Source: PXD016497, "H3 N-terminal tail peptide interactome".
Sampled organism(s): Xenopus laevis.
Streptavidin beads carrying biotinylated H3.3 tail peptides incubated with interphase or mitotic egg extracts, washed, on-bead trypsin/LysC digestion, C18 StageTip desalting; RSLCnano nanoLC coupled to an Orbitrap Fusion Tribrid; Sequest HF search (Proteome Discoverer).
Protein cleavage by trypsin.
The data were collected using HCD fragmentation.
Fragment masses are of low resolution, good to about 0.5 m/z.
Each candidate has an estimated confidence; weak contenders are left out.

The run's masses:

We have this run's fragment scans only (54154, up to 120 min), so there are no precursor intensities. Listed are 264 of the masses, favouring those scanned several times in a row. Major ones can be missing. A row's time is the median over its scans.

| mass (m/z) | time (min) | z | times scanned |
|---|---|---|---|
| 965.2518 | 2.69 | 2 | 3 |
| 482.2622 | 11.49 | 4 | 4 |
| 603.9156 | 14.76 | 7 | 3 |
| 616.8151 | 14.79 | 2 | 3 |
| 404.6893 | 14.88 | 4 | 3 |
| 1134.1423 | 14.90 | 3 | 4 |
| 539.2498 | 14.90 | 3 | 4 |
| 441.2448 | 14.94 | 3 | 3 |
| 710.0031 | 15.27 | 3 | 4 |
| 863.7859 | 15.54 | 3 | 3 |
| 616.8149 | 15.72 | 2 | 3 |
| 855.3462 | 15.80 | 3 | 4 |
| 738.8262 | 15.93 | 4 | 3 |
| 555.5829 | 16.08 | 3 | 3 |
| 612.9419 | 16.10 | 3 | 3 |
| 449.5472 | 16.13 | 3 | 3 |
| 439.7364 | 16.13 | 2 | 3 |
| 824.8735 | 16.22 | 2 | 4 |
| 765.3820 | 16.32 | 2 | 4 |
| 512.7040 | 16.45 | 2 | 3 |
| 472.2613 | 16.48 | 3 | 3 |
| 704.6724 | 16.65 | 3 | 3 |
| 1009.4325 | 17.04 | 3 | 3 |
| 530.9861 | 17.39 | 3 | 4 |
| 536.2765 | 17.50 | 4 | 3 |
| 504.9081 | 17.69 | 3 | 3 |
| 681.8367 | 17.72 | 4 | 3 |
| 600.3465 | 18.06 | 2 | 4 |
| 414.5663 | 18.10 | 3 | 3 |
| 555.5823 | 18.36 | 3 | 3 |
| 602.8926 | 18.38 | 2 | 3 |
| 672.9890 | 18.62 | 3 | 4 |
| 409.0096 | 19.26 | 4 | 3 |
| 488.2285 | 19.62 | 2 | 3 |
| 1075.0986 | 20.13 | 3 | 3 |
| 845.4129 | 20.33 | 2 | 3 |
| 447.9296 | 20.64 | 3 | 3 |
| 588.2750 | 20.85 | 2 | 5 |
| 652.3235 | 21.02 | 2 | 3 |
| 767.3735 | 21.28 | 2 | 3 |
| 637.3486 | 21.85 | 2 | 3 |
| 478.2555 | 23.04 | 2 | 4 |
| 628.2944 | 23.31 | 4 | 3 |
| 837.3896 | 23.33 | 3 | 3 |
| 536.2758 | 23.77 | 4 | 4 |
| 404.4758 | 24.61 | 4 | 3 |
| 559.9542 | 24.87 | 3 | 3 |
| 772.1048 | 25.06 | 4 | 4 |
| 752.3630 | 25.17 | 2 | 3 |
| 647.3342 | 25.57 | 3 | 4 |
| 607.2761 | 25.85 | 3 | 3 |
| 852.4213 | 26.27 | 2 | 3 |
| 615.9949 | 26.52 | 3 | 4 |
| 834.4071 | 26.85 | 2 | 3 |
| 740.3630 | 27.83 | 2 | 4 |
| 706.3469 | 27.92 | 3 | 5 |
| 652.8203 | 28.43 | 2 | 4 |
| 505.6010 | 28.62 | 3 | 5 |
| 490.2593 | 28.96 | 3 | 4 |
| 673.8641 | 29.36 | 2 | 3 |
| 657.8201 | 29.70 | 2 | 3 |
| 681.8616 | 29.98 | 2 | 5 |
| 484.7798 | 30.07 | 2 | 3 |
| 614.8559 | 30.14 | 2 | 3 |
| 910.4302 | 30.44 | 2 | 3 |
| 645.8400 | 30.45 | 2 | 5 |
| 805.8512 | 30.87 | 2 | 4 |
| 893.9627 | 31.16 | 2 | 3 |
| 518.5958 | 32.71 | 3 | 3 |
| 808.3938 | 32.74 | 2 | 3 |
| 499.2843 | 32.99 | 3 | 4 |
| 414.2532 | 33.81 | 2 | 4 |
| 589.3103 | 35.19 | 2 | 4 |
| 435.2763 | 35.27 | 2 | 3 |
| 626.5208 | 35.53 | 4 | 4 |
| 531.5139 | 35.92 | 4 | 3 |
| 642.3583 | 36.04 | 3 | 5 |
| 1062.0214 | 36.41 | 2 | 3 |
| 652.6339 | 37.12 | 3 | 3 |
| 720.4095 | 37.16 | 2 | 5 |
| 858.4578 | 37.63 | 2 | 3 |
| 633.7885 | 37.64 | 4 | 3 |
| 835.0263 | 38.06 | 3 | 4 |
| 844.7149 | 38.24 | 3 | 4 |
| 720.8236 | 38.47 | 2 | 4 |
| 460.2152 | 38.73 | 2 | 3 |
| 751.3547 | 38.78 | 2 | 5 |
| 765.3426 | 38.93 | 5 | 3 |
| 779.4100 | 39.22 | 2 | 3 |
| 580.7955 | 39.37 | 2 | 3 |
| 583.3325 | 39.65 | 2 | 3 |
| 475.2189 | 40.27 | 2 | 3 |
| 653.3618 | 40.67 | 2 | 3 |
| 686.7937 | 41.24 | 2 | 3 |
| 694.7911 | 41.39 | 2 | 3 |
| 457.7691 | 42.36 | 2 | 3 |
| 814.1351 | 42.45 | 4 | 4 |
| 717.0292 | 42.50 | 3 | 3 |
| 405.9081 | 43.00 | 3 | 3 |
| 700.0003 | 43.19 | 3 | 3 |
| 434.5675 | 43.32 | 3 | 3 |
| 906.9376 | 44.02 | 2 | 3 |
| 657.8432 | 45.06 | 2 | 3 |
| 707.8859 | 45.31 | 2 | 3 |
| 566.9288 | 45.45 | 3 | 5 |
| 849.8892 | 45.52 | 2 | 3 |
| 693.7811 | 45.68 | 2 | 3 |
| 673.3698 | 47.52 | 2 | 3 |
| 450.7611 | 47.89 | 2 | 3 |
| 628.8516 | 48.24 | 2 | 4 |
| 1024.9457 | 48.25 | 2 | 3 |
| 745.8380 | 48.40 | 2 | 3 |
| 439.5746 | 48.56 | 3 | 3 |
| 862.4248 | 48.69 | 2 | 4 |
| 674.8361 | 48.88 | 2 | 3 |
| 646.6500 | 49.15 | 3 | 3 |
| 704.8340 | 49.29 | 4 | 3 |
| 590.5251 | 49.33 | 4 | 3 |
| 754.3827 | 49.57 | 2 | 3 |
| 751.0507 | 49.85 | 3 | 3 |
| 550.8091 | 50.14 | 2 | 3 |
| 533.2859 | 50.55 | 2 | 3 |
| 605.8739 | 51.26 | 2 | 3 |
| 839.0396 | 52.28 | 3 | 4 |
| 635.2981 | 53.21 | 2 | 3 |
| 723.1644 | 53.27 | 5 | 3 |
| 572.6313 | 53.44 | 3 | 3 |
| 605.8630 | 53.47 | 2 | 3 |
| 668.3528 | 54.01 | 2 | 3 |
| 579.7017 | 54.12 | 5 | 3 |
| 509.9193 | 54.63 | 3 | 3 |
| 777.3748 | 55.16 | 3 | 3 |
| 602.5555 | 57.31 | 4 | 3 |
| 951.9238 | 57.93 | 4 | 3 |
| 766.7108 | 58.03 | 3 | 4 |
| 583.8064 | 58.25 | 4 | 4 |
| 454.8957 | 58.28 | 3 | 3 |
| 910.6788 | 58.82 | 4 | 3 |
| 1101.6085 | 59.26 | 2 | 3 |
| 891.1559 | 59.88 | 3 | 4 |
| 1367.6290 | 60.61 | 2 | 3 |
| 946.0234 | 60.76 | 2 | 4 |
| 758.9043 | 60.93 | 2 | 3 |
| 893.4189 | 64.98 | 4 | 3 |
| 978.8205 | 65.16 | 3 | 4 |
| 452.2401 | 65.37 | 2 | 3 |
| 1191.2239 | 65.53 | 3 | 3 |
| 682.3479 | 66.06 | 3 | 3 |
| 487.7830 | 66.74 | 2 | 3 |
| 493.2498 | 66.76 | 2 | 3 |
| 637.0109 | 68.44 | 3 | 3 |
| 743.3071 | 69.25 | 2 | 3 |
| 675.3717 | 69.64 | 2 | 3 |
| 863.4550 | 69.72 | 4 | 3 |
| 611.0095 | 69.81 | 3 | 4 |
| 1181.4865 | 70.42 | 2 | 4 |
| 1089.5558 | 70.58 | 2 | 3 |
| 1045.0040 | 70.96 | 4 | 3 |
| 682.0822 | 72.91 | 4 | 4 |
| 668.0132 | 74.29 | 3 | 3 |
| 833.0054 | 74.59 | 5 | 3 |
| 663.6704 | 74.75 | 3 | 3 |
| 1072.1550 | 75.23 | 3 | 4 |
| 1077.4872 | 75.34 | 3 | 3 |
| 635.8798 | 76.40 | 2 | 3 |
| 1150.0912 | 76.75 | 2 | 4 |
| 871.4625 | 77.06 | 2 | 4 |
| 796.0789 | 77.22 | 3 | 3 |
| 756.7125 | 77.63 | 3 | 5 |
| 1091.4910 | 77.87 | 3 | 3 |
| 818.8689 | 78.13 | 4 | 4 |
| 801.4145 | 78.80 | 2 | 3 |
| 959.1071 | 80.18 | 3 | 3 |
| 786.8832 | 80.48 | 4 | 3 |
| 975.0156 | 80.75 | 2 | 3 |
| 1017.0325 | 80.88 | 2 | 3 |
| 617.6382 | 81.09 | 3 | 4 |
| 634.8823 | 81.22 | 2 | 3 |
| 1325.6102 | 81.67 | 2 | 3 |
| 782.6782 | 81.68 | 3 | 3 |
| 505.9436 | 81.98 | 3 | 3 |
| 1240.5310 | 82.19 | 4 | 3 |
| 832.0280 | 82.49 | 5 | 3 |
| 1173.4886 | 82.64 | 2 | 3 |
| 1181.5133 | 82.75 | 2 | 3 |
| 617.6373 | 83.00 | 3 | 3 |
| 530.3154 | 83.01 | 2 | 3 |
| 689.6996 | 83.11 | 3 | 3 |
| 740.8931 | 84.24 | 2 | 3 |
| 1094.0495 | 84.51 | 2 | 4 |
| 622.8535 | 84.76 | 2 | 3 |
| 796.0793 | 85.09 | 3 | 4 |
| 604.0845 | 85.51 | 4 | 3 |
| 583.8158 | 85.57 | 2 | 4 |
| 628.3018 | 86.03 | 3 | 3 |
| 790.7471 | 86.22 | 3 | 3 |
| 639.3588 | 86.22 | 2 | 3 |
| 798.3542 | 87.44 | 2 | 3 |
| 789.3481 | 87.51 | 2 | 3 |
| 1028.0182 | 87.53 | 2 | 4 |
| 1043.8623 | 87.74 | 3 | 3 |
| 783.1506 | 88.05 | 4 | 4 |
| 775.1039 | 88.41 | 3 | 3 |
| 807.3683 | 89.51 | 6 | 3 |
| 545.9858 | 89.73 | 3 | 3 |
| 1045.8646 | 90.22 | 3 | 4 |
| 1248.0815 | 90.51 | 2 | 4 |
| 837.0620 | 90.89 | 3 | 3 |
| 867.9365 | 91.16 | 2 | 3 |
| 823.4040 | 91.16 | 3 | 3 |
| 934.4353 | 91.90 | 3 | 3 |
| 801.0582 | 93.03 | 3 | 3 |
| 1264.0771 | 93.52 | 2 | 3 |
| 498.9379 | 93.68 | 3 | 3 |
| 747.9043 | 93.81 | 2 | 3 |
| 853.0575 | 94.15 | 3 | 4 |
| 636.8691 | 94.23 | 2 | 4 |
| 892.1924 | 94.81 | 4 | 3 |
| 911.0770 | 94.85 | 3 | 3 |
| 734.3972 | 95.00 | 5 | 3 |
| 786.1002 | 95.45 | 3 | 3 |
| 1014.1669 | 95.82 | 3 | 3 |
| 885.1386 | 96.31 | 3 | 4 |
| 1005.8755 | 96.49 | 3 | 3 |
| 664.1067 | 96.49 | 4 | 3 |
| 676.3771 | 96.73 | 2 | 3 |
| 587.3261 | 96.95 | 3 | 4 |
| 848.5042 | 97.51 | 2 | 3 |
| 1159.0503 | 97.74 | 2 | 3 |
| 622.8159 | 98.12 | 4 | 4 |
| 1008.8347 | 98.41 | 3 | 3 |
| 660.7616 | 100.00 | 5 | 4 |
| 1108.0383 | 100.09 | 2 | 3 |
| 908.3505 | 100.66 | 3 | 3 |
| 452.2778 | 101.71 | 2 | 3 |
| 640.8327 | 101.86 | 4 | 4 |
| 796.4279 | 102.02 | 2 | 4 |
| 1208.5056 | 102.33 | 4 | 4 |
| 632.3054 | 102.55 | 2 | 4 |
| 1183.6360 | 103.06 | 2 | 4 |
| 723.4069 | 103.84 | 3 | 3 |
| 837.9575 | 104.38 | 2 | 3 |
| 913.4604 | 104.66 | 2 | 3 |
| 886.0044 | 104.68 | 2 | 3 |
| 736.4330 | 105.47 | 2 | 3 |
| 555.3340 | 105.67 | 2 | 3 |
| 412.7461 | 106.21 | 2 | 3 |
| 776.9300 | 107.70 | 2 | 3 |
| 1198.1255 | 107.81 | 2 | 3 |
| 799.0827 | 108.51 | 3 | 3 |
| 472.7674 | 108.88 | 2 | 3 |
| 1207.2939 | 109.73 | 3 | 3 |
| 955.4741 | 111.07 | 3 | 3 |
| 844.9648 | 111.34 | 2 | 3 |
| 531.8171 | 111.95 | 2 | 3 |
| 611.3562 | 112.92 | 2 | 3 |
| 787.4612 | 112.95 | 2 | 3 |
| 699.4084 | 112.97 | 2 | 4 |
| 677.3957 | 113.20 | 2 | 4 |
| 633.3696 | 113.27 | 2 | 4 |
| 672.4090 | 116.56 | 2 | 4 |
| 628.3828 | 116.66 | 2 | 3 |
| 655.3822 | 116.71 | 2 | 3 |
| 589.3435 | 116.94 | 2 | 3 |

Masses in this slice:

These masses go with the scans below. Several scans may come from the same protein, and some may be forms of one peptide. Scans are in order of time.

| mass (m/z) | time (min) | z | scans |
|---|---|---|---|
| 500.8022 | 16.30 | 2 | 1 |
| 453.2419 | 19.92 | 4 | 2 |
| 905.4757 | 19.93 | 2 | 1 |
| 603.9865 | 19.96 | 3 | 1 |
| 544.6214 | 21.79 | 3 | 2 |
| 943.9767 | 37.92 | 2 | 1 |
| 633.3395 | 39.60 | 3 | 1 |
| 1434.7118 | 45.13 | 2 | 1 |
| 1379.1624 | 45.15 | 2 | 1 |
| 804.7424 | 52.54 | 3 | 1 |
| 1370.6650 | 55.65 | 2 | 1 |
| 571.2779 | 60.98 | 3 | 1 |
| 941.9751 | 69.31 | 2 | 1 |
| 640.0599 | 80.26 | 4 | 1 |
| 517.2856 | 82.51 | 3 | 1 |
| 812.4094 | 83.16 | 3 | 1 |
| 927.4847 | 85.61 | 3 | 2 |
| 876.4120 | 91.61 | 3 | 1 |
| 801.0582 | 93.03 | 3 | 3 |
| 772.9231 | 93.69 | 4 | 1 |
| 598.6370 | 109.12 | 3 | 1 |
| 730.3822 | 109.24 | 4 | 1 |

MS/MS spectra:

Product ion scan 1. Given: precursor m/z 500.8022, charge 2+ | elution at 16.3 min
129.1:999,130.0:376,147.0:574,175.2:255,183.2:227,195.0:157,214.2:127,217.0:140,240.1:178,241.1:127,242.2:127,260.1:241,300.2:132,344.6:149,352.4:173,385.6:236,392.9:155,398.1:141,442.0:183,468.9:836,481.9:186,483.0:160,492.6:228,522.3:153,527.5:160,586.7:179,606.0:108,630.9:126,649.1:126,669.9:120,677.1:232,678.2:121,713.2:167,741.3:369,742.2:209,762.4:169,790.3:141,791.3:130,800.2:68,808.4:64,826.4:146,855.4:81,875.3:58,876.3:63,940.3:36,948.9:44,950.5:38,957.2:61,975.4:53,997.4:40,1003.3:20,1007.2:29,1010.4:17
Peak assignments: none made
Hits: unassigned

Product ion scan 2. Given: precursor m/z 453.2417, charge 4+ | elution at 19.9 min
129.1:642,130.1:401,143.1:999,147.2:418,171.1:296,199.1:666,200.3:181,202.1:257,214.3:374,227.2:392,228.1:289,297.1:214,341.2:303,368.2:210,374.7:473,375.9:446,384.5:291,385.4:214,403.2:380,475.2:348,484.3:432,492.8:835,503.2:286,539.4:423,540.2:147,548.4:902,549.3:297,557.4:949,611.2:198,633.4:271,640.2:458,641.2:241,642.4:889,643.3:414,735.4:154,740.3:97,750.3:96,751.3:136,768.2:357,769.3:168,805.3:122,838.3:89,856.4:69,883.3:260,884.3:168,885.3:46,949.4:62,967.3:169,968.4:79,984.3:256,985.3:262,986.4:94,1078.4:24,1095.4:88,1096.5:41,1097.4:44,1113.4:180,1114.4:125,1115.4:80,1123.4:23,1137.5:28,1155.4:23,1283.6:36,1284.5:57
Peak assignments:
- y1, 147.2
- y4, 503.2
- y5, 640.2
- y7, 883.3
- y8, 984.3
- y8(2+), 492.8
- y9, 1113.4
- y9(2+), 557.4
- y11, 1283.6
- y11(2+), 642.4
- y13(2+), 735.4
- b2, 227.2
- b3, 341.2
- b3(2+), 171.1
- y1-18, 129.1
- y6-18, 750.3
- y6-17, 751.3
- y11-18(2+), 633.4
- a2, 199.1
- y6 or b14(2+), 768.2
- y5 isotope, 641.2
- y7 isotope, 884.3
- y9 isotope, 1114.4
Hits:
1) ILNSVGIETDQHRAEK | firm, 99%
Protein: Large ribosomal subunit protein P2 (rplp2.L, Q0IHG1)

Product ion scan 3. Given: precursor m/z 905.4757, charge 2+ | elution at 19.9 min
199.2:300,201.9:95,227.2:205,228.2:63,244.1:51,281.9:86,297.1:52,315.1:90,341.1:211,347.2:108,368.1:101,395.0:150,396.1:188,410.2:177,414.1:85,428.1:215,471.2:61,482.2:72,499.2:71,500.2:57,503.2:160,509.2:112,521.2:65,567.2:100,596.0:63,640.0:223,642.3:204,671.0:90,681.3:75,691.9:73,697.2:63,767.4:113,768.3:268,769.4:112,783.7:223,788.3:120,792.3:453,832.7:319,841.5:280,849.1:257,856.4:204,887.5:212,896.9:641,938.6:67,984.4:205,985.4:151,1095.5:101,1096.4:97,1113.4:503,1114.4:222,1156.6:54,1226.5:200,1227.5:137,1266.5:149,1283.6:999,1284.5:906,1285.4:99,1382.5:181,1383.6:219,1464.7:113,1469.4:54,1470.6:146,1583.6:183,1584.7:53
The same neutral mass as scan 2, at another charge and at about the same time. Recurring here: scan 2's b2, b3, y4, y8, y9, y11 and y11(2+).
Peak assignments:
- y3, 347.2
- y4, 503.2
- y6, 768.3
- y8, 984.4
- y9, 1113.4
- y10, 1226.5
- y11, 1283.6
- y11(2+), 642.3
- y12, 1382.5
- y12(2+), 691.9
- y14, 1583.6
- y14(2+), 792.3
- y15(2+), 849.1
- b2, 227.2
- b3, 341.1
- b4, 428.1
- b7, 697.2
- b15(2+), 832.7
- y9-18, 1095.5
- y11-17, 1266.5
- b4-18, 410.2
- b5-18, 509.2
- b6-17, 567.2
- a2, 199.2
- a5, 499.2
- y6 isotope, 769.4
- y8 isotope, 985.4
- y9 isotope, 1114.4
- y10 isotope, 1227.5
- y11 isotope, 1284.5
- y14 isotope, 1584.7
Hits:
1) ILNSVGIETDQHRAEK | firm, 99%
Protein: Large ribosomal subunit protein P2 (rplp2.L, Q0IHG1)

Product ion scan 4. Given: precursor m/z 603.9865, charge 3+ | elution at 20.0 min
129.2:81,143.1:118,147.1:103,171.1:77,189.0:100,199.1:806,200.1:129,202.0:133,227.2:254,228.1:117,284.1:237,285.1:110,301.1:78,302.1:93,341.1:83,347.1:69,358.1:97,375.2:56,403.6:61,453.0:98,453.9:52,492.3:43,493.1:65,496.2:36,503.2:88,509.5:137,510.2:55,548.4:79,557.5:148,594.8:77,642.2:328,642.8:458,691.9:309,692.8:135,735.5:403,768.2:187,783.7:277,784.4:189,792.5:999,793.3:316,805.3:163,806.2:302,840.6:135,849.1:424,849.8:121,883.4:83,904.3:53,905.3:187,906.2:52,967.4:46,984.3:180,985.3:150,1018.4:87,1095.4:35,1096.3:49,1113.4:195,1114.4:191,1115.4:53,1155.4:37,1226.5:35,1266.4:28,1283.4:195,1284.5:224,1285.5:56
Same neutral mass as scan 2, at another charge and at about the same time. The peaks in common include scan 2's y7, y8, y8(2+), y9, y9(2+), y11, y11(2+) and y13(2+).
Peak assignments:
- y1, 147.1
- y3, 347.1
- y4, 503.2
- y6, 768.2
- y7, 883.4
- y8, 984.3
- y8(2+), 493.1
- y9, 1113.4
- y9(2+), 557.5
- y10, 1226.5
- y11, 1283.4
- y11(2+), 642.8
- y12(2+), 691.9
- y13(2+), 735.5
- y14(2+), 792.5
- y15(2+), 849.1
- b2, 227.2
- b3, 341.1
- b3(2+), 171.1
- y8-17, 967.4
- y9-18, 1095.4
- y9-17, 1096.3
- y11-17, 1266.4
- b5-17, 510.2
- a2, 199.1
Hits:
1) ILNSVGIETDQHRAEK | firm, 99%
Protein: Large ribosomal subunit protein P2 (rplp2.L, Q0IHG1)

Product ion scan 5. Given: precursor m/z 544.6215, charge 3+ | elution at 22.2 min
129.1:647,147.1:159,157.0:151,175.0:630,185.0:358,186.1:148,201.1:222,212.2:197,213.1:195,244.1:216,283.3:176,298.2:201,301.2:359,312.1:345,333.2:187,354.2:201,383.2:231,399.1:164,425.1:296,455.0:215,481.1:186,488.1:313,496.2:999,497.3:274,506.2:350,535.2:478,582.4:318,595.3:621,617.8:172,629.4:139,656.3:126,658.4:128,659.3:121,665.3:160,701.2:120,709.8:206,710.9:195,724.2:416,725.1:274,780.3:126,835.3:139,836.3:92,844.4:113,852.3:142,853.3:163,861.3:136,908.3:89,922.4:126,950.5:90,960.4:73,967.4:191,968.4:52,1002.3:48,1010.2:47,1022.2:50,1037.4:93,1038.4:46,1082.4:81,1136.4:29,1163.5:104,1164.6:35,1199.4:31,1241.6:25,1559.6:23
Peak assignments:
- y1, 175.0
- y2, 312.1
- y3, 425.1
- y4, 496.2
- y5, 595.3
- y5(2+), 298.2
- y6, 724.2
- y7, 852.3
- y8, 967.4
- y10, 1163.5
- y10(2+), 582.4
- y11(2+), 617.8
- y14(3+), 506.2
- b7, 665.3
- b7(2+), 333.2
- b8, 780.3
- b9, 908.3
- b10, 1037.4
- b11, 1136.4
- a2, 185.0
- y1-18 or y2(2+), 157.0
- b9(2+) or y12(3+), 455.0
- y4 isotope, 497.3
- y8 isotope, 968.4
- b10 isotope, 1038.4
- y10 isotope, 1164.6
Hits:
1) DPGKAPVDQEVAIHR | firm, 99%
Protein: Small ribosomal subunit protein uS10 (rps20, P23403)

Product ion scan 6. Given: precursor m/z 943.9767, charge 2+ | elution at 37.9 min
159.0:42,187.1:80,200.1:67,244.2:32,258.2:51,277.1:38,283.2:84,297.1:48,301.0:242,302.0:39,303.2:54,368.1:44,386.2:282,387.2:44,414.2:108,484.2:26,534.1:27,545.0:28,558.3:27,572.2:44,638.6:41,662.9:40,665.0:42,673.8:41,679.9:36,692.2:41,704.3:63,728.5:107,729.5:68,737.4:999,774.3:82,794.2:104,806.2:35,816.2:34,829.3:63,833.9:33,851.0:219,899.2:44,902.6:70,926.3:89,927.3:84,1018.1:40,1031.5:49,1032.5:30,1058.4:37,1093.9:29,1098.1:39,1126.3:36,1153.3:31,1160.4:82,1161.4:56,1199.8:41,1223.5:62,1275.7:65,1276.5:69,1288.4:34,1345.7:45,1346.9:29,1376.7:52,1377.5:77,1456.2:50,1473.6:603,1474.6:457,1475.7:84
Peak assignments:
- y2, 303.2
- y7, 774.3
- y9, 1031.5
- y10, 1160.4
- y11, 1275.7
- y12, 1376.7
- y13, 1473.6
- y13(2+), 737.4
- y14(2+), 794.2
- y16(2+), 851.0
- b2, 187.1
- b3, 244.2
- b4, 301.0
- b5, 414.2
- y13-18(2+), 728.5
- b4-18, 283.2
- a2, 159.0
- a5, 386.2
- y9 isotope, 1032.5
- y10 isotope, 1161.4
- y13 isotope, 1474.6
Hits:
1) SVGGIPTDEEQATGLERK | firm, 99%
Protein: Cytochrome c oxidase subunit 5B, mitochondrial (cox5b.2.L, Q6INN4)

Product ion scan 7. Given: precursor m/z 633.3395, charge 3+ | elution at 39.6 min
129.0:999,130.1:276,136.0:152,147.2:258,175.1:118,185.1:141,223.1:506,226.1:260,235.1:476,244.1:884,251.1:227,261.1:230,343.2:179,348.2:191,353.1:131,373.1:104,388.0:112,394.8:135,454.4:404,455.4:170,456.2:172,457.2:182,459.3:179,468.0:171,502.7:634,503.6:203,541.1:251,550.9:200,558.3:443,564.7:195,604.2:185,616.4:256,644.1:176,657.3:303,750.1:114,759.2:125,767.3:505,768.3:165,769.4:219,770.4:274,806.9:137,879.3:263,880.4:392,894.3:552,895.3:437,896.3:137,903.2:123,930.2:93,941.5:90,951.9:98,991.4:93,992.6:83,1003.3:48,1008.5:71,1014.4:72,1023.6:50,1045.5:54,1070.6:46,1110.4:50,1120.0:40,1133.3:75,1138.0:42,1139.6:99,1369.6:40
Peak assignments:
- y1, 147.2
- y2, 261.1
- y5, 558.3
- y6, 657.3
- y7, 770.4
- y8(2+), 454.4
- y9(2+), 502.7
- b2, 251.1
- b8, 894.3
- b9, 991.4
- b10(2+), 564.7
- y1-18, 129.0
- y2-17, 244.1
- b10-18, 1110.4
- a2, 223.1
- Imm-Y, 136.0
Hits:
1) SYLGTKEDPHIVPSINK | firm, 99%
Protein: Cytochrome c oxidase subunit 5B, mitochondrial (cox5b.2.L, Q6INN4)

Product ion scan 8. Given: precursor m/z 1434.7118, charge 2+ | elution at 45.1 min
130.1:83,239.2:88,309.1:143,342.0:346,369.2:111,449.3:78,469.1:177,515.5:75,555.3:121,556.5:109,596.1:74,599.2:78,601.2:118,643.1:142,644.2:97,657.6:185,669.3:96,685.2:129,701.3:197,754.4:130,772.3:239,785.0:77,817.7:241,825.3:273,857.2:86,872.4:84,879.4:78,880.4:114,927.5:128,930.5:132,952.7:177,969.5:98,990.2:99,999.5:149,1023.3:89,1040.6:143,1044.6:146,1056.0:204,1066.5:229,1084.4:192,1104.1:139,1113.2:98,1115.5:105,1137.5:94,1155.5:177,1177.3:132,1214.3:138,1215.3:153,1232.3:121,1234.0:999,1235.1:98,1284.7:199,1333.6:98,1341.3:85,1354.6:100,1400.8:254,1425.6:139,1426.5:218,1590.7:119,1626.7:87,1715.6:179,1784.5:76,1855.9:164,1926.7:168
Peak assignments:
- y9, 930.5
- y11, 1044.6
- y12, 1115.5
- y15, 1354.6
- y19, 1626.7
- y22, 1855.9
- y24(2+), 999.5
- y27(2+), 1113.2
- y30(2+), 1234.0
- b7, 644.2
- b13, 1084.4
- b14, 1155.5
- y1-17, 130.1
- y8-18, 825.3
- y10-18, 969.5
- y27-18(2+), 1104.1
- y32-18(2+), 1333.6
- b13-18, 1066.5
- b14-18, 1137.5
- b8 or y6, 701.3
- y7-18 or b9-18, 754.4
- b9 or y7, 772.3
Hits:
1) LASMPSGGAVAAAASGGSAAPAAGGSAAPAEEKK | good, 90%
Protein: Large ribosomal subunit protein P2 (rplp2.L, Q0IHG1)

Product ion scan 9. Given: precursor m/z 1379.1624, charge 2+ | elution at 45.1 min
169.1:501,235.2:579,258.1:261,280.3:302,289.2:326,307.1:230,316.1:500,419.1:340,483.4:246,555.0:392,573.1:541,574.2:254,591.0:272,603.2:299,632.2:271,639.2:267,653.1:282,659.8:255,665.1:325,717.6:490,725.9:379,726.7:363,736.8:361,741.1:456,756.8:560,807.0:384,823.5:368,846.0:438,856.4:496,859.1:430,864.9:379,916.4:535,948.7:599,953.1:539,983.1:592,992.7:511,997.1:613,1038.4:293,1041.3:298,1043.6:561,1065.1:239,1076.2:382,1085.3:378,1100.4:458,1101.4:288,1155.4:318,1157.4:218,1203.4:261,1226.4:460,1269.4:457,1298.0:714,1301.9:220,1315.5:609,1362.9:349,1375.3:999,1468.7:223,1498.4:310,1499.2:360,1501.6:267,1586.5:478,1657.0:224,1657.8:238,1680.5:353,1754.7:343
Peak assignments:
- y5, 573.1
- y9, 859.1
- y10, 916.4
- y13, 1155.4
- y14, 1226.4
- y18, 1498.4
- b4, 419.1
- b6, 603.2
- b13, 1100.4
- b16, 1315.5
- y2-18, 258.1
- y12-17, 1041.3
- a7, 632.2
- y5 isotope, 574.2
- b13 isotope, 1101.4
Hits:
1) LASM[+15.9949]PSGGAVAAAASGGSAAPAAGGSAAPAEEK via the M+1 peak | good, 90%
Protein: Large ribosomal subunit protein P2 (rplp2.L, Q0IHG1)

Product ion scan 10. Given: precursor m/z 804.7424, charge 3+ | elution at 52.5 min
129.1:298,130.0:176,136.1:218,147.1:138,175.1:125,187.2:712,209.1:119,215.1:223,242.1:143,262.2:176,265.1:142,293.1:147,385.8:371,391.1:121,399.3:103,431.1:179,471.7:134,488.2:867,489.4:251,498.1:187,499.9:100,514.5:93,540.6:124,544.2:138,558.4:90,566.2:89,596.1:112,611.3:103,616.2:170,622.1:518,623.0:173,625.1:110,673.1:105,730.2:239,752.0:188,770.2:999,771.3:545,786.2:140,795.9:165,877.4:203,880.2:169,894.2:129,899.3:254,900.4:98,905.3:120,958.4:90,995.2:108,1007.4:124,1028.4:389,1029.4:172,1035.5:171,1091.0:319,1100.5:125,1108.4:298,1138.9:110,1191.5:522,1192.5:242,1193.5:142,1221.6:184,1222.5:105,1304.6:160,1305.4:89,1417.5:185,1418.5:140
Peak assignments:
- y1, 175.1
- y3, 431.1
- y4, 544.2
- y5, 673.1
- y6, 770.2
- y6(2+), 385.8
- y7, 899.3
- y8, 1028.4
- y9, 1191.5
- y10, 1304.6
- y17(2+), 1035.5
- b2, 215.1
- b9(2+), 498.1
- b10, 1108.4
- b11, 1221.6
- b11(2+), 611.3
- a2, 187.2
- Imm-Y, 136.1
- y6 isotope, 771.3
- y7 isotope, 900.4
- y8 isotope, 1029.4
- y9 isotope, 1192.5
- b11 isotope, 1222.5
- y10 isotope, 1305.4
Hits:
1) TLQSNSQHVLIYEEPEIQQR | firm, 99%
Protein: Peptide-N(4)-(N-acetyl-beta-glucosaminyl)asparagine amidase (ngly1.S, Q08B23)

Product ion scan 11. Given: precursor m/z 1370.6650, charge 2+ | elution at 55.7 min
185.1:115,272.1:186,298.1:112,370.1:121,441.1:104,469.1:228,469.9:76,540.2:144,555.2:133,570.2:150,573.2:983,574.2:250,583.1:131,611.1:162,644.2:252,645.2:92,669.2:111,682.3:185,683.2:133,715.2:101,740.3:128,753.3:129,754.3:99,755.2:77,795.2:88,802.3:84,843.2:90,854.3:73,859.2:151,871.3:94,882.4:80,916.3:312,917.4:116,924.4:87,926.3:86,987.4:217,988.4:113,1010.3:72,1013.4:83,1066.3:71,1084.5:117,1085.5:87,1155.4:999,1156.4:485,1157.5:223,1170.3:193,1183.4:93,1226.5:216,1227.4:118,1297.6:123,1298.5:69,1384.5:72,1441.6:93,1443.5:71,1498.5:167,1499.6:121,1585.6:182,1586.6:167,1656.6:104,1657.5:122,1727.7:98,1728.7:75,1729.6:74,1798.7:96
Against scan 8, the neutral mass is about 128.09 Da lighter. The peaks in common include scan 8's b13. Moved by the same mass: scan 8's y9 to 802.3 (y8 here), y11 to 916.3 (y10 here), y12 to 987.4 (y11 here), y15 to 1226.5 (y14 here), y19 to 1498.5 (y18 here).
Peak assignments:
- y5, 573.2
- y7, 715.2
- y8, 802.3
- y9, 859.2
- y10, 916.3
- y11, 987.4
- y14, 1226.5
- y15, 1297.6
- y16, 1384.5
- y17, 1441.6
- y18, 1498.5
- y20, 1656.6
- y21, 1727.7
- y22, 1798.7
- b2, 185.1
- b3, 272.1
- b10, 871.3
- b12, 1013.4
- b13, 1084.5
- b18, 1443.5
- y5-18, 555.2
- y23-18(2+), 926.3
- b10-17, 854.3
- b11-18, 924.4
- b13-18, 1066.3
- a10, 843.2
- b7 or y6, 644.2
- y13 or b14, 1155.4
- y19 or b20, 1585.6
- y5 isotope, 574.2
- y10 isotope, 917.4
- y11 isotope, 988.4
- b13 isotope, 1085.5
- y14 isotope, 1227.4
- y15 isotope, 1298.5
- y18 isotope, 1499.6
- y20 isotope, 1657.5
- y21 isotope, 1728.7
Hits:
1) LASMPSGGAVAAAASGGSAAPAAGGSAAPAEEK | firm, 99%
Protein: Large ribosomal subunit protein P2 (rplp2.L, Q0IHG1)

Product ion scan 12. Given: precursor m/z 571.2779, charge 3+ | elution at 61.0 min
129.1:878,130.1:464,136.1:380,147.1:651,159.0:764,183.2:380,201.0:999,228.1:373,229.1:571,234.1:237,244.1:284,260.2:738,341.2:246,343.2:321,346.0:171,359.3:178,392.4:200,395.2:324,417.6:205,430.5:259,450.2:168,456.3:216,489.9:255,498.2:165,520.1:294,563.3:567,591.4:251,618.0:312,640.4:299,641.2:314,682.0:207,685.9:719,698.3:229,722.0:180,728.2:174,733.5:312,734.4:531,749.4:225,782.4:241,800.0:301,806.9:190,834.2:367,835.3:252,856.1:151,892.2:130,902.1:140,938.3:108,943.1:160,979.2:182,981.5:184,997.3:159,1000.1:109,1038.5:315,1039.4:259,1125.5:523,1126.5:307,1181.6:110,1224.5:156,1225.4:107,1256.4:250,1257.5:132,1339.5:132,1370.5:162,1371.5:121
Peak assignments:
- y1, 147.1
- y2, 260.2
- y7, 834.2
- y7(2+), 417.6
- y8, 981.5
- y9, 1038.5
- y9(2+), 520.1
- y10, 1125.5
- y10(2+), 563.3
- y11, 1256.4
- y12, 1370.5
- y12(2+), 685.9
- y14(2+), 800.0
- b2, 229.1
- b4, 456.3
- y1-18, 129.1
- a2, 201.0
- y7 isotope, 835.3
- y9 isotope, 1039.4
- y10 isotope, 1126.5
- y11 isotope, 1257.5
- y12 isotope, 1371.5
Hits:
1) IDINMSGFSEKDDLK | firm, 99%
Protein: Plastin-3 (pls3.S, A0A8J1LN95)

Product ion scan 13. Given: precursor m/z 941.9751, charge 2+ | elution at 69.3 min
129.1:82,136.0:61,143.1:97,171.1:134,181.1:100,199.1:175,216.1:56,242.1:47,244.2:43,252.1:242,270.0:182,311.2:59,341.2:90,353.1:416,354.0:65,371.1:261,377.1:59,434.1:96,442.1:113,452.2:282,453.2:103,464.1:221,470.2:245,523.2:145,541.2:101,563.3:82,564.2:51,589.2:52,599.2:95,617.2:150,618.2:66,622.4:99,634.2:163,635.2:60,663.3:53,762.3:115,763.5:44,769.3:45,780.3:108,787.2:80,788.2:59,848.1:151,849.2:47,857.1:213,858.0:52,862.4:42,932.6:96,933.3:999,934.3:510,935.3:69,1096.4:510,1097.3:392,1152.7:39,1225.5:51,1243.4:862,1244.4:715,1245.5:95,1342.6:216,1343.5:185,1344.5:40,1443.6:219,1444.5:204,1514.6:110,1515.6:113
Peak assignments:
- y3, 377.1
- y4, 464.1
- y5, 563.3
- y6, 634.2
- y9, 933.3
- y10, 1096.4
- y11, 1243.4
- y12, 1342.6
- y13, 1443.6
- y14, 1514.6
- y16(2+), 857.1
- b2, 171.1
- b6, 541.2
- y1-18, 129.1
- y6-17, 617.2
- y11-18, 1225.5
- y16-18(2+), 848.1
- b6-18, 523.2
- b8-18, 769.3
- a2, 143.1
- a4, 341.2
- y11(2+) or b7-18, 622.4
- Imm-Y, 136.0
- y6-17 isotope, 618.2
- y6 isotope, 635.2
- y9 isotope, 934.3
- y10 isotope, 1097.3
- y11 isotope, 1244.4
- y12 isotope, 1343.5
- y13 isotope, 1444.5
- y14 isotope, 1515.6
Hits:
1) AVPTATVFYPSDAVSTEK | firm, 99%
Protein: Transketolase (tkt.L, Q6PAD4)

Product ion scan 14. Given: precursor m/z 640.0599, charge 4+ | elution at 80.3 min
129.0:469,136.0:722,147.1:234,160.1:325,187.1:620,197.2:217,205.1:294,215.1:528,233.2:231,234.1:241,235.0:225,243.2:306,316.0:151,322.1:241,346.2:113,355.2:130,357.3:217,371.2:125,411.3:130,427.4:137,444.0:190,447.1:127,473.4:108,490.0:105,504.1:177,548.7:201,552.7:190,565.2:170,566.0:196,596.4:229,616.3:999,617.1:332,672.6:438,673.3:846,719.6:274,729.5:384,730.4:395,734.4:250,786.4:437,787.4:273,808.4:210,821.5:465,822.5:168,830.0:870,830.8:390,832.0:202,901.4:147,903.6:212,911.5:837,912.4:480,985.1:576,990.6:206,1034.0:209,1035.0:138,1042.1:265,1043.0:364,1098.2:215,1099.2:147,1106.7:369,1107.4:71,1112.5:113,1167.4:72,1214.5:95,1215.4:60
Peak assignments:
- y2, 322.1
- y8(2+), 566.0
- y9(2+), 616.3
- y10(2+), 672.6
- y11(2+), 729.5
- y12(2+), 786.4
- y13(2+), 830.0
- y15(2+), 985.1
- y16(2+), 1042.1
- y17(2+), 1106.7
- b2, 233.2
- b3, 346.2
- y8-18, 1112.5
- y9-17, 1214.5
- b2-18, 215.1
- a2, 205.1
- y14(2+) or b15(2+), 911.5
- Imm-Y, 136.0
- y9-17 isotope, 1215.4
Hits:
1) MTLENFYSNLITQHEEREFR | firm, 99%
Protein: non-specific serine/threonine protein kinase (stk38.S, Q7T0M1)

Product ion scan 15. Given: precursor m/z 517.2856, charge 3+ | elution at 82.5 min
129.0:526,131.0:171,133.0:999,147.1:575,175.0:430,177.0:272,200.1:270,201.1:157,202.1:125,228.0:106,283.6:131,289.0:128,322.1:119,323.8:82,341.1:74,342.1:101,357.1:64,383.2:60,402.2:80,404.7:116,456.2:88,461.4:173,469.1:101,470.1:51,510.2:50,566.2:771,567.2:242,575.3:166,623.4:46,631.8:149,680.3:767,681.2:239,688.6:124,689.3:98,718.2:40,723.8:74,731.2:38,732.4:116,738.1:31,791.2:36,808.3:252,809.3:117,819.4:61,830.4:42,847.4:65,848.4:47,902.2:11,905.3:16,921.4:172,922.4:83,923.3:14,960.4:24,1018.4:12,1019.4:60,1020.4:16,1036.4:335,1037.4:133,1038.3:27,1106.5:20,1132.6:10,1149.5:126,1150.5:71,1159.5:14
Peak assignments:
- y6, 732.4
- y12(2+), 723.8
- b6(2+), 341.1
- b6(3+), 228.0
- b8, 905.3
- b9, 1036.4
- b10, 1149.5
- b10(2+), 575.3
- y3-18, 383.2
- b9-18, 1018.4
- b9-17, 1019.4
- b10-18(2+), 566.2
- a2, 147.1
- y1 or b2, 175.0
- b11(2+) or y10(2+), 631.8
- y11(2+) or b12(2+), 688.6
- b9-17 isotope, 1020.4
- b9 isotope, 1037.4
- b10 isotope, 1150.5
Hits:
1) CALQHKHSMLLLR | tentative, 55%
Protein: Transmembrane protein 272-like isoform X1 (LOC121393148, A0A8J1KGU6), if the peptide is right

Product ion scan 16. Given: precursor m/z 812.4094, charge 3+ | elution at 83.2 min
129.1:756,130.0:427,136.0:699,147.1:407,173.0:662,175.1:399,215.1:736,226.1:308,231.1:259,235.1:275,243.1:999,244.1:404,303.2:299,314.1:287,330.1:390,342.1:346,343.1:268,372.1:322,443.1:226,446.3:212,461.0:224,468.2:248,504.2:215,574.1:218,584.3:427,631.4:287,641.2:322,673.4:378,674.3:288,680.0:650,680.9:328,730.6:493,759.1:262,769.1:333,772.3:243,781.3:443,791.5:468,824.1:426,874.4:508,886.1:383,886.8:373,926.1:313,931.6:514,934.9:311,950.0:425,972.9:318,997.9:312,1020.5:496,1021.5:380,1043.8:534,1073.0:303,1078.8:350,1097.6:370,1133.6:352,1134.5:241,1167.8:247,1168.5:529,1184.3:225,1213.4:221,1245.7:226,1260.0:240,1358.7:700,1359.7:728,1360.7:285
Peak assignments:
- y1, 175.1
- y2, 303.2
- y5, 673.4
- y6, 772.3
- y8, 1020.5
- y9, 1133.6
- y10(2+), 631.4
- y11, 1358.7
- y11(2+), 680.0
- y12(2+), 730.6
- y15(2+), 874.4
- y16(2+), 931.6
- b2, 243.1
- b3, 372.1
- b4, 443.1
- b5, 574.1
- a2, 215.1
- y8 isotope, 1021.5
- y9 isotope, 1134.5
- y11 isotope, 1359.7
Hits:
1) IEEAMDGTETPQLFTVLQEKR | firm, 99%
Protein: Splicing factor 3B subunit 2 isoform X1 (sf3b2.S, A0A8J0V556)

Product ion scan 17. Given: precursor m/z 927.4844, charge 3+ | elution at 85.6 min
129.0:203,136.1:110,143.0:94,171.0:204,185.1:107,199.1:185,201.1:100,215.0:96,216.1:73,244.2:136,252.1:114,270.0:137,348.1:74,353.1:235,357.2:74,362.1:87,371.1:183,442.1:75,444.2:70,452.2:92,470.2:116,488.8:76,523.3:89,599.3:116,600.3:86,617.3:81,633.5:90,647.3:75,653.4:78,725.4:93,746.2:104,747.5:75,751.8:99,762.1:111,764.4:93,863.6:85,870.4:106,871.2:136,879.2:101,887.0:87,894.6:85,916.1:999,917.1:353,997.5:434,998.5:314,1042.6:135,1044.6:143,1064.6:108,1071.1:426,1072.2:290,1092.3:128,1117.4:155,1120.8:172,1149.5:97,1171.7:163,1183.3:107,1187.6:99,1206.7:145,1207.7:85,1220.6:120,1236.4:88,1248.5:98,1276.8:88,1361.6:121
Peak assignments:
- y3, 362.1
- y6, 617.3
- y7, 746.2
- y10, 1044.6
- y13, 1361.6
- y18(2+), 916.1
- y19(2+), 997.5
- y20(2+), 1071.1
- y21(2+), 1120.8
- y21(3+), 747.5
- y23(2+), 1206.7
- b2, 171.0
- y1-18, 129.0
- y6-18, 599.3
- a2, 143.0
- Imm-Y, 136.1
Hits:
1) AVPTATVFYPSDAVSTEKAVELAANTK | good, 90%
Protein: Transketolase (tkt.L, Q6PAD4)

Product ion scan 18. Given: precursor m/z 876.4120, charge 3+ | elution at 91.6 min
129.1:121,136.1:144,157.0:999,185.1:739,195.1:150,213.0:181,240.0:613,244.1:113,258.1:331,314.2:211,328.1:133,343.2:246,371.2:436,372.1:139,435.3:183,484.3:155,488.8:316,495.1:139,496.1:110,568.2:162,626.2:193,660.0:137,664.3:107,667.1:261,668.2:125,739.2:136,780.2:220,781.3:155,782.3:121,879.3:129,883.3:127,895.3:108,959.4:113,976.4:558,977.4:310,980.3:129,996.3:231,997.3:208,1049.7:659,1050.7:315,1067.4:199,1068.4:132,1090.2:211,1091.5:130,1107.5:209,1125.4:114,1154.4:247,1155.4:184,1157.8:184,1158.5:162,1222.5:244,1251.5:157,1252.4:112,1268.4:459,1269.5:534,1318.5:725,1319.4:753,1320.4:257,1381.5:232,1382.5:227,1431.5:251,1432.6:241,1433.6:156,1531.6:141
Peak assignments:
- y3, 435.3
- y5, 664.3
- y7, 879.3
- y8, 976.4
- y8(2+), 488.8
- y9, 1090.2
- y11, 1318.5
- y11(2+), 660.0
- y12, 1431.5
- y18(2+), 1049.7
- y19(2+), 1107.5
- y20(2+), 1157.8
- y21(2+), 1222.5
- b2, 185.1
- y8-17, 959.4
- y22-18(2+), 1269.5
- a2 or y1-18, 157.0
- b3 or b6(2+), 314.2
- y8 isotope, 977.4
- y11 isotope, 1319.4
- y12 isotope, 1432.6
Hits:
1) ALETDPDSMHVLPMNPNTNDLFR | firm, 99%
Protein: Plastin-3 (pls3.S, A0A8J1LN95)

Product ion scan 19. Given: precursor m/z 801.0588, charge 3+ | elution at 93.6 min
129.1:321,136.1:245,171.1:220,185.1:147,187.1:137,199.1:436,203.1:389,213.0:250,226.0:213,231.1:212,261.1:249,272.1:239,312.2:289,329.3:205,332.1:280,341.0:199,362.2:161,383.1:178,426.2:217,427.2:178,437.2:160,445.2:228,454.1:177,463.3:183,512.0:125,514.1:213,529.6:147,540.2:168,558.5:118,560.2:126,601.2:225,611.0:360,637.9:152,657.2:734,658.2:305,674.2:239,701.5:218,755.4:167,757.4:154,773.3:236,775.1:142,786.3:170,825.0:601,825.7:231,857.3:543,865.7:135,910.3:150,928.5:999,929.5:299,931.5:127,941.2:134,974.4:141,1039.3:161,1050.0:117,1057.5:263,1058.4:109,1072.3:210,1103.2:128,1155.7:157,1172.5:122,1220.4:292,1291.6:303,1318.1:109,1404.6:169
Peak assignments:
- y3, 261.1
- y4, 332.1
- y5, 445.2
- y6, 560.2
- y7, 657.2
- y7(2+), 329.3
- y8, 786.3
- y9, 857.3
- y10, 928.5
- y11, 1057.5
- y21(2+), 1050.0
- b2, 231.1
- b7, 674.2
- b8, 773.3
- y1-18, 129.1
- b2-18, 213.0
- b5-18, 514.1
- a2, 203.1
- y7 isotope, 658.2
- y10 isotope, 929.5
- y11 isotope, 1058.4
Hits:
1) MVATEAAVVDELNEAAEPDLAGGK via the M+1 peak | firm, 98%
Protein: Splicing factor 3B subunit 2 isoform X1 (sf3b2.S, A0A8J0V556)

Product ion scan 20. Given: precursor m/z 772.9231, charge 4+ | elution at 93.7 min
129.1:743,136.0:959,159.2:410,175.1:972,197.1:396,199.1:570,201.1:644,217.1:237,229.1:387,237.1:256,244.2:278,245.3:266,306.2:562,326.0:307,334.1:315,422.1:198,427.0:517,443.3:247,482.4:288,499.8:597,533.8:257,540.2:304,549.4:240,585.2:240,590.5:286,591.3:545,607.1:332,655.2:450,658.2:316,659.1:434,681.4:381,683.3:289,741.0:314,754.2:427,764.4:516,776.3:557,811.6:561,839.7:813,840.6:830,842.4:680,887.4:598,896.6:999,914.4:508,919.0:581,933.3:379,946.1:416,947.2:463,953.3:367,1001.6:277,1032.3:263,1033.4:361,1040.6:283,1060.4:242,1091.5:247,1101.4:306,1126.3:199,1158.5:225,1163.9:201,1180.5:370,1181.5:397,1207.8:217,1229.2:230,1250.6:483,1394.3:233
Peak assignments:
- y6, 659.1
- y8(2+), 422.1
- y9, 914.4
- y11, 1180.5
- y15(2+), 776.3
- y16(2+), 811.6
- y17(2+), 839.7
- y18(2+), 896.6
- y19(2+), 946.1
- b2, 199.1
- b9(2+), 499.8
- b10(2+), 549.4
- y1-18, 129.1
- y23-18(2+), 1158.5
Hits:
1) VVAQNKDDQVTVIGAGVTLHEALAAAEQLK | good, 90%
Protein: Transketolase (tkt.L, Q6PAD4)

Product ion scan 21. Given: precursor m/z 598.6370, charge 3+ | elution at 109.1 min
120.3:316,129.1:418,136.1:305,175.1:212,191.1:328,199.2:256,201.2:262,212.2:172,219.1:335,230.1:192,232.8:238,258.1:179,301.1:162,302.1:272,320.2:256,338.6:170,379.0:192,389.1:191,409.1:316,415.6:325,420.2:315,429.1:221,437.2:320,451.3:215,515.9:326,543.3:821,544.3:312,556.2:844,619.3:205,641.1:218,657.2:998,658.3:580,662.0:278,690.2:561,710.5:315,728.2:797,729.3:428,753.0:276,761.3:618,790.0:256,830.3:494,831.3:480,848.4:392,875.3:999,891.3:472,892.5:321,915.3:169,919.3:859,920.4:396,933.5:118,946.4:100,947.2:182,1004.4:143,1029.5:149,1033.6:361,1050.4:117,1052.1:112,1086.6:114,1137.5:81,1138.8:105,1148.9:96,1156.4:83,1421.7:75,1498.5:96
Peak assignments:
- y1, 175.1
- y3, 409.1
- y4, 556.2
- y5, 657.2
- y6, 728.2
- y7, 875.3
- y8, 946.4
- y12(2+), 662.0
- y13, 1421.7
- b5, 543.3
- b6, 690.2
- b7, 761.3
- b8, 848.4
- b9, 919.3
- b11, 1137.5
- y14-18(2+), 753.0
- b9-18(2+), 451.3
- b5 isotope, 544.3
- y6 isotope, 729.3
- b9 isotope, 920.4
Hits:
1) DRTVAFASAFATFFSR | firm, 99%
Protein: Transketolase (tkt.L, Q6PAD4)

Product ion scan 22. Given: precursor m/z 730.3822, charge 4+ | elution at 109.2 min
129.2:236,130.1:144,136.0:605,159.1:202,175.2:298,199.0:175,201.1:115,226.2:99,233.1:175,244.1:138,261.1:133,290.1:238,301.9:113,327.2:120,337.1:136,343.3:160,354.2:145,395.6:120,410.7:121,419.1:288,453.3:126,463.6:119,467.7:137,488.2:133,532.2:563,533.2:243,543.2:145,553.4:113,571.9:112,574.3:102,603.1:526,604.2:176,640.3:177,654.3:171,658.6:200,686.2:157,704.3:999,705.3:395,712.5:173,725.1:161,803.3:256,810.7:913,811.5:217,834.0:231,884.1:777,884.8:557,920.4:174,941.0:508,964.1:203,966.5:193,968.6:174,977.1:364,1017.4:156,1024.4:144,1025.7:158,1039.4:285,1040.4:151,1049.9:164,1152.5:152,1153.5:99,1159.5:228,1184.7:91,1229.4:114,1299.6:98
Peak assignments:
- y1, 175.2
- y2, 290.1
- y3, 419.1
- y4, 532.2
- y5, 603.1
- y6, 704.3
- y7, 803.3
- y8, 966.5
- y14(2+), 810.7
- y15(2+), 884.1
- y18(2+), 1025.7
- b2, 244.1
- b4, 543.2
- b9, 1039.4
- b10, 1152.5
- b11, 1299.6
- b16(2+), 920.4
- b17(2+), 977.1
- Imm-Y, 136.0
- Imm-W, 159.1
- y4 isotope, 533.2
- y5 isotope, 604.2
- y6 isotope, 705.3
- b9 isotope, 1040.4
- b10 isotope, 1153.5
Hits:
1) DKWLNPDGLIFPDRATLYVTAIEDR | firm, 99%
Protein: Protein arginine N-methyltransferase 1-B (prmt1-b, Q6VRB0)

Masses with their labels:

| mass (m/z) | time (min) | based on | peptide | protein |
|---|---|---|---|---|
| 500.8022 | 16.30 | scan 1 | unknown | - |
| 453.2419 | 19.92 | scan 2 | ILNSVGIETDQHRAEK | rplp2.L |
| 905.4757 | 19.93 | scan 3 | ILNSVGIETDQHRAEK | rplp2.L |
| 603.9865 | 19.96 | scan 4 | ILNSVGIETDQHRAEK | rplp2.L |
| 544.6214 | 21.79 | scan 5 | DPGKAPVDQEVAIHR | rps20 |
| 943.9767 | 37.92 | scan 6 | SVGGIPTDEEQATGLERK | cox5b.2.L |
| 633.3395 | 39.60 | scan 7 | SYLGTKEDPHIVPSINK | cox5b.2.L |
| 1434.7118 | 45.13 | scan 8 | LASMPSGGAVAAAASGGSAAPAAGGSAAPAEEKK | rplp2.L |
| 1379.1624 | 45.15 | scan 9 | LASM[+15.9949]PSGGAVAAAASGGSAAPAAGGSAAPAEEK via the M+1 peak | rplp2.L |
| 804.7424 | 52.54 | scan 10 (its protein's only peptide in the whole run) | TLQSNSQHVLIYEEPEIQQR | ngly1.S (rests on one peptide) |
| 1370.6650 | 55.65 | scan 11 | LASMPSGGAVAAAASGGSAAPAAGGSAAPAEEK | rplp2.L |
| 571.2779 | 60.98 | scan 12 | IDINMSGFSEKDDLK | pls3.S |
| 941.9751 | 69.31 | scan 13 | AVPTATVFYPSDAVSTEK | tkt.L |
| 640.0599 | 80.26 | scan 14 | MTLENFYSNLITQHEEREFR | stk38.S |
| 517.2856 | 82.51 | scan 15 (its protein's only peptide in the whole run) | CALQHKHSMLLLR (uncertain) | Transmembrane protein 272-like isoform X1 (A0A8J1KGU6), if the peptide is right (rests on one peptide) |
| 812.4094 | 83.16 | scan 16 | IEEAMDGTETPQLFTVLQEKR | sf3b2.S |
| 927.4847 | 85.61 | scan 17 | AVPTATVFYPSDAVSTEKAVELAANTK | tkt.L |
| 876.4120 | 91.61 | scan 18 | ALETDPDSMHVLPMNPNTNDLFR | pls3.S |
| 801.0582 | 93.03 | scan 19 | MVATEAAVVDELNEAAEPDLAGGK via the M+1 peak | sf3b2.S |
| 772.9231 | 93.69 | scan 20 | VVAQNKDDQVTVIGAGVTLHEALAAAEQLK | tkt.L |
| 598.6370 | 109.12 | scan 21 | DRTVAFASAFATFFSR | tkt.L |
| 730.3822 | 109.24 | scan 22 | DKWLNPDGLIFPDRATLYVTAIEDR | prmt1-b |

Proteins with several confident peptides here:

- Scans 2, 3, 4, 8, 9 and 11: 3 peptides of Large ribosomal subunit protein P2 (rplp2.L, Q0IHG1). These scans cover residues 26-41 and 62-95 of its 115 residues.
- Scans 6 and 7: 2 peptides of Cytochrome c oxidase subunit 5B, mitochondrial (cox5b.2.L, Q6INN4). These scans cover residues 35-52 and 71-87 of its 131 residues.
- Scans 12 and 18: 2 peptides of Plastin-3 (pls3.S, A0A8J1LN95). These scans cover residues 136-158 and 330-344 of its 640 residues.
- Scans 13, 17, 20 and 21: 4 peptides of Transketolase (tkt.L, Q6PAD4). These scans cover residues 380-395, 439-465 and 494-523 of its 627 residues.
- Scans 16 and 19: 2 peptides of Splicing factor 3B subunit 2 isoform X1 (sf3b2.S, A0A8J0V556). These scans cover residues 209-232 and 633-653 of its 757 residues.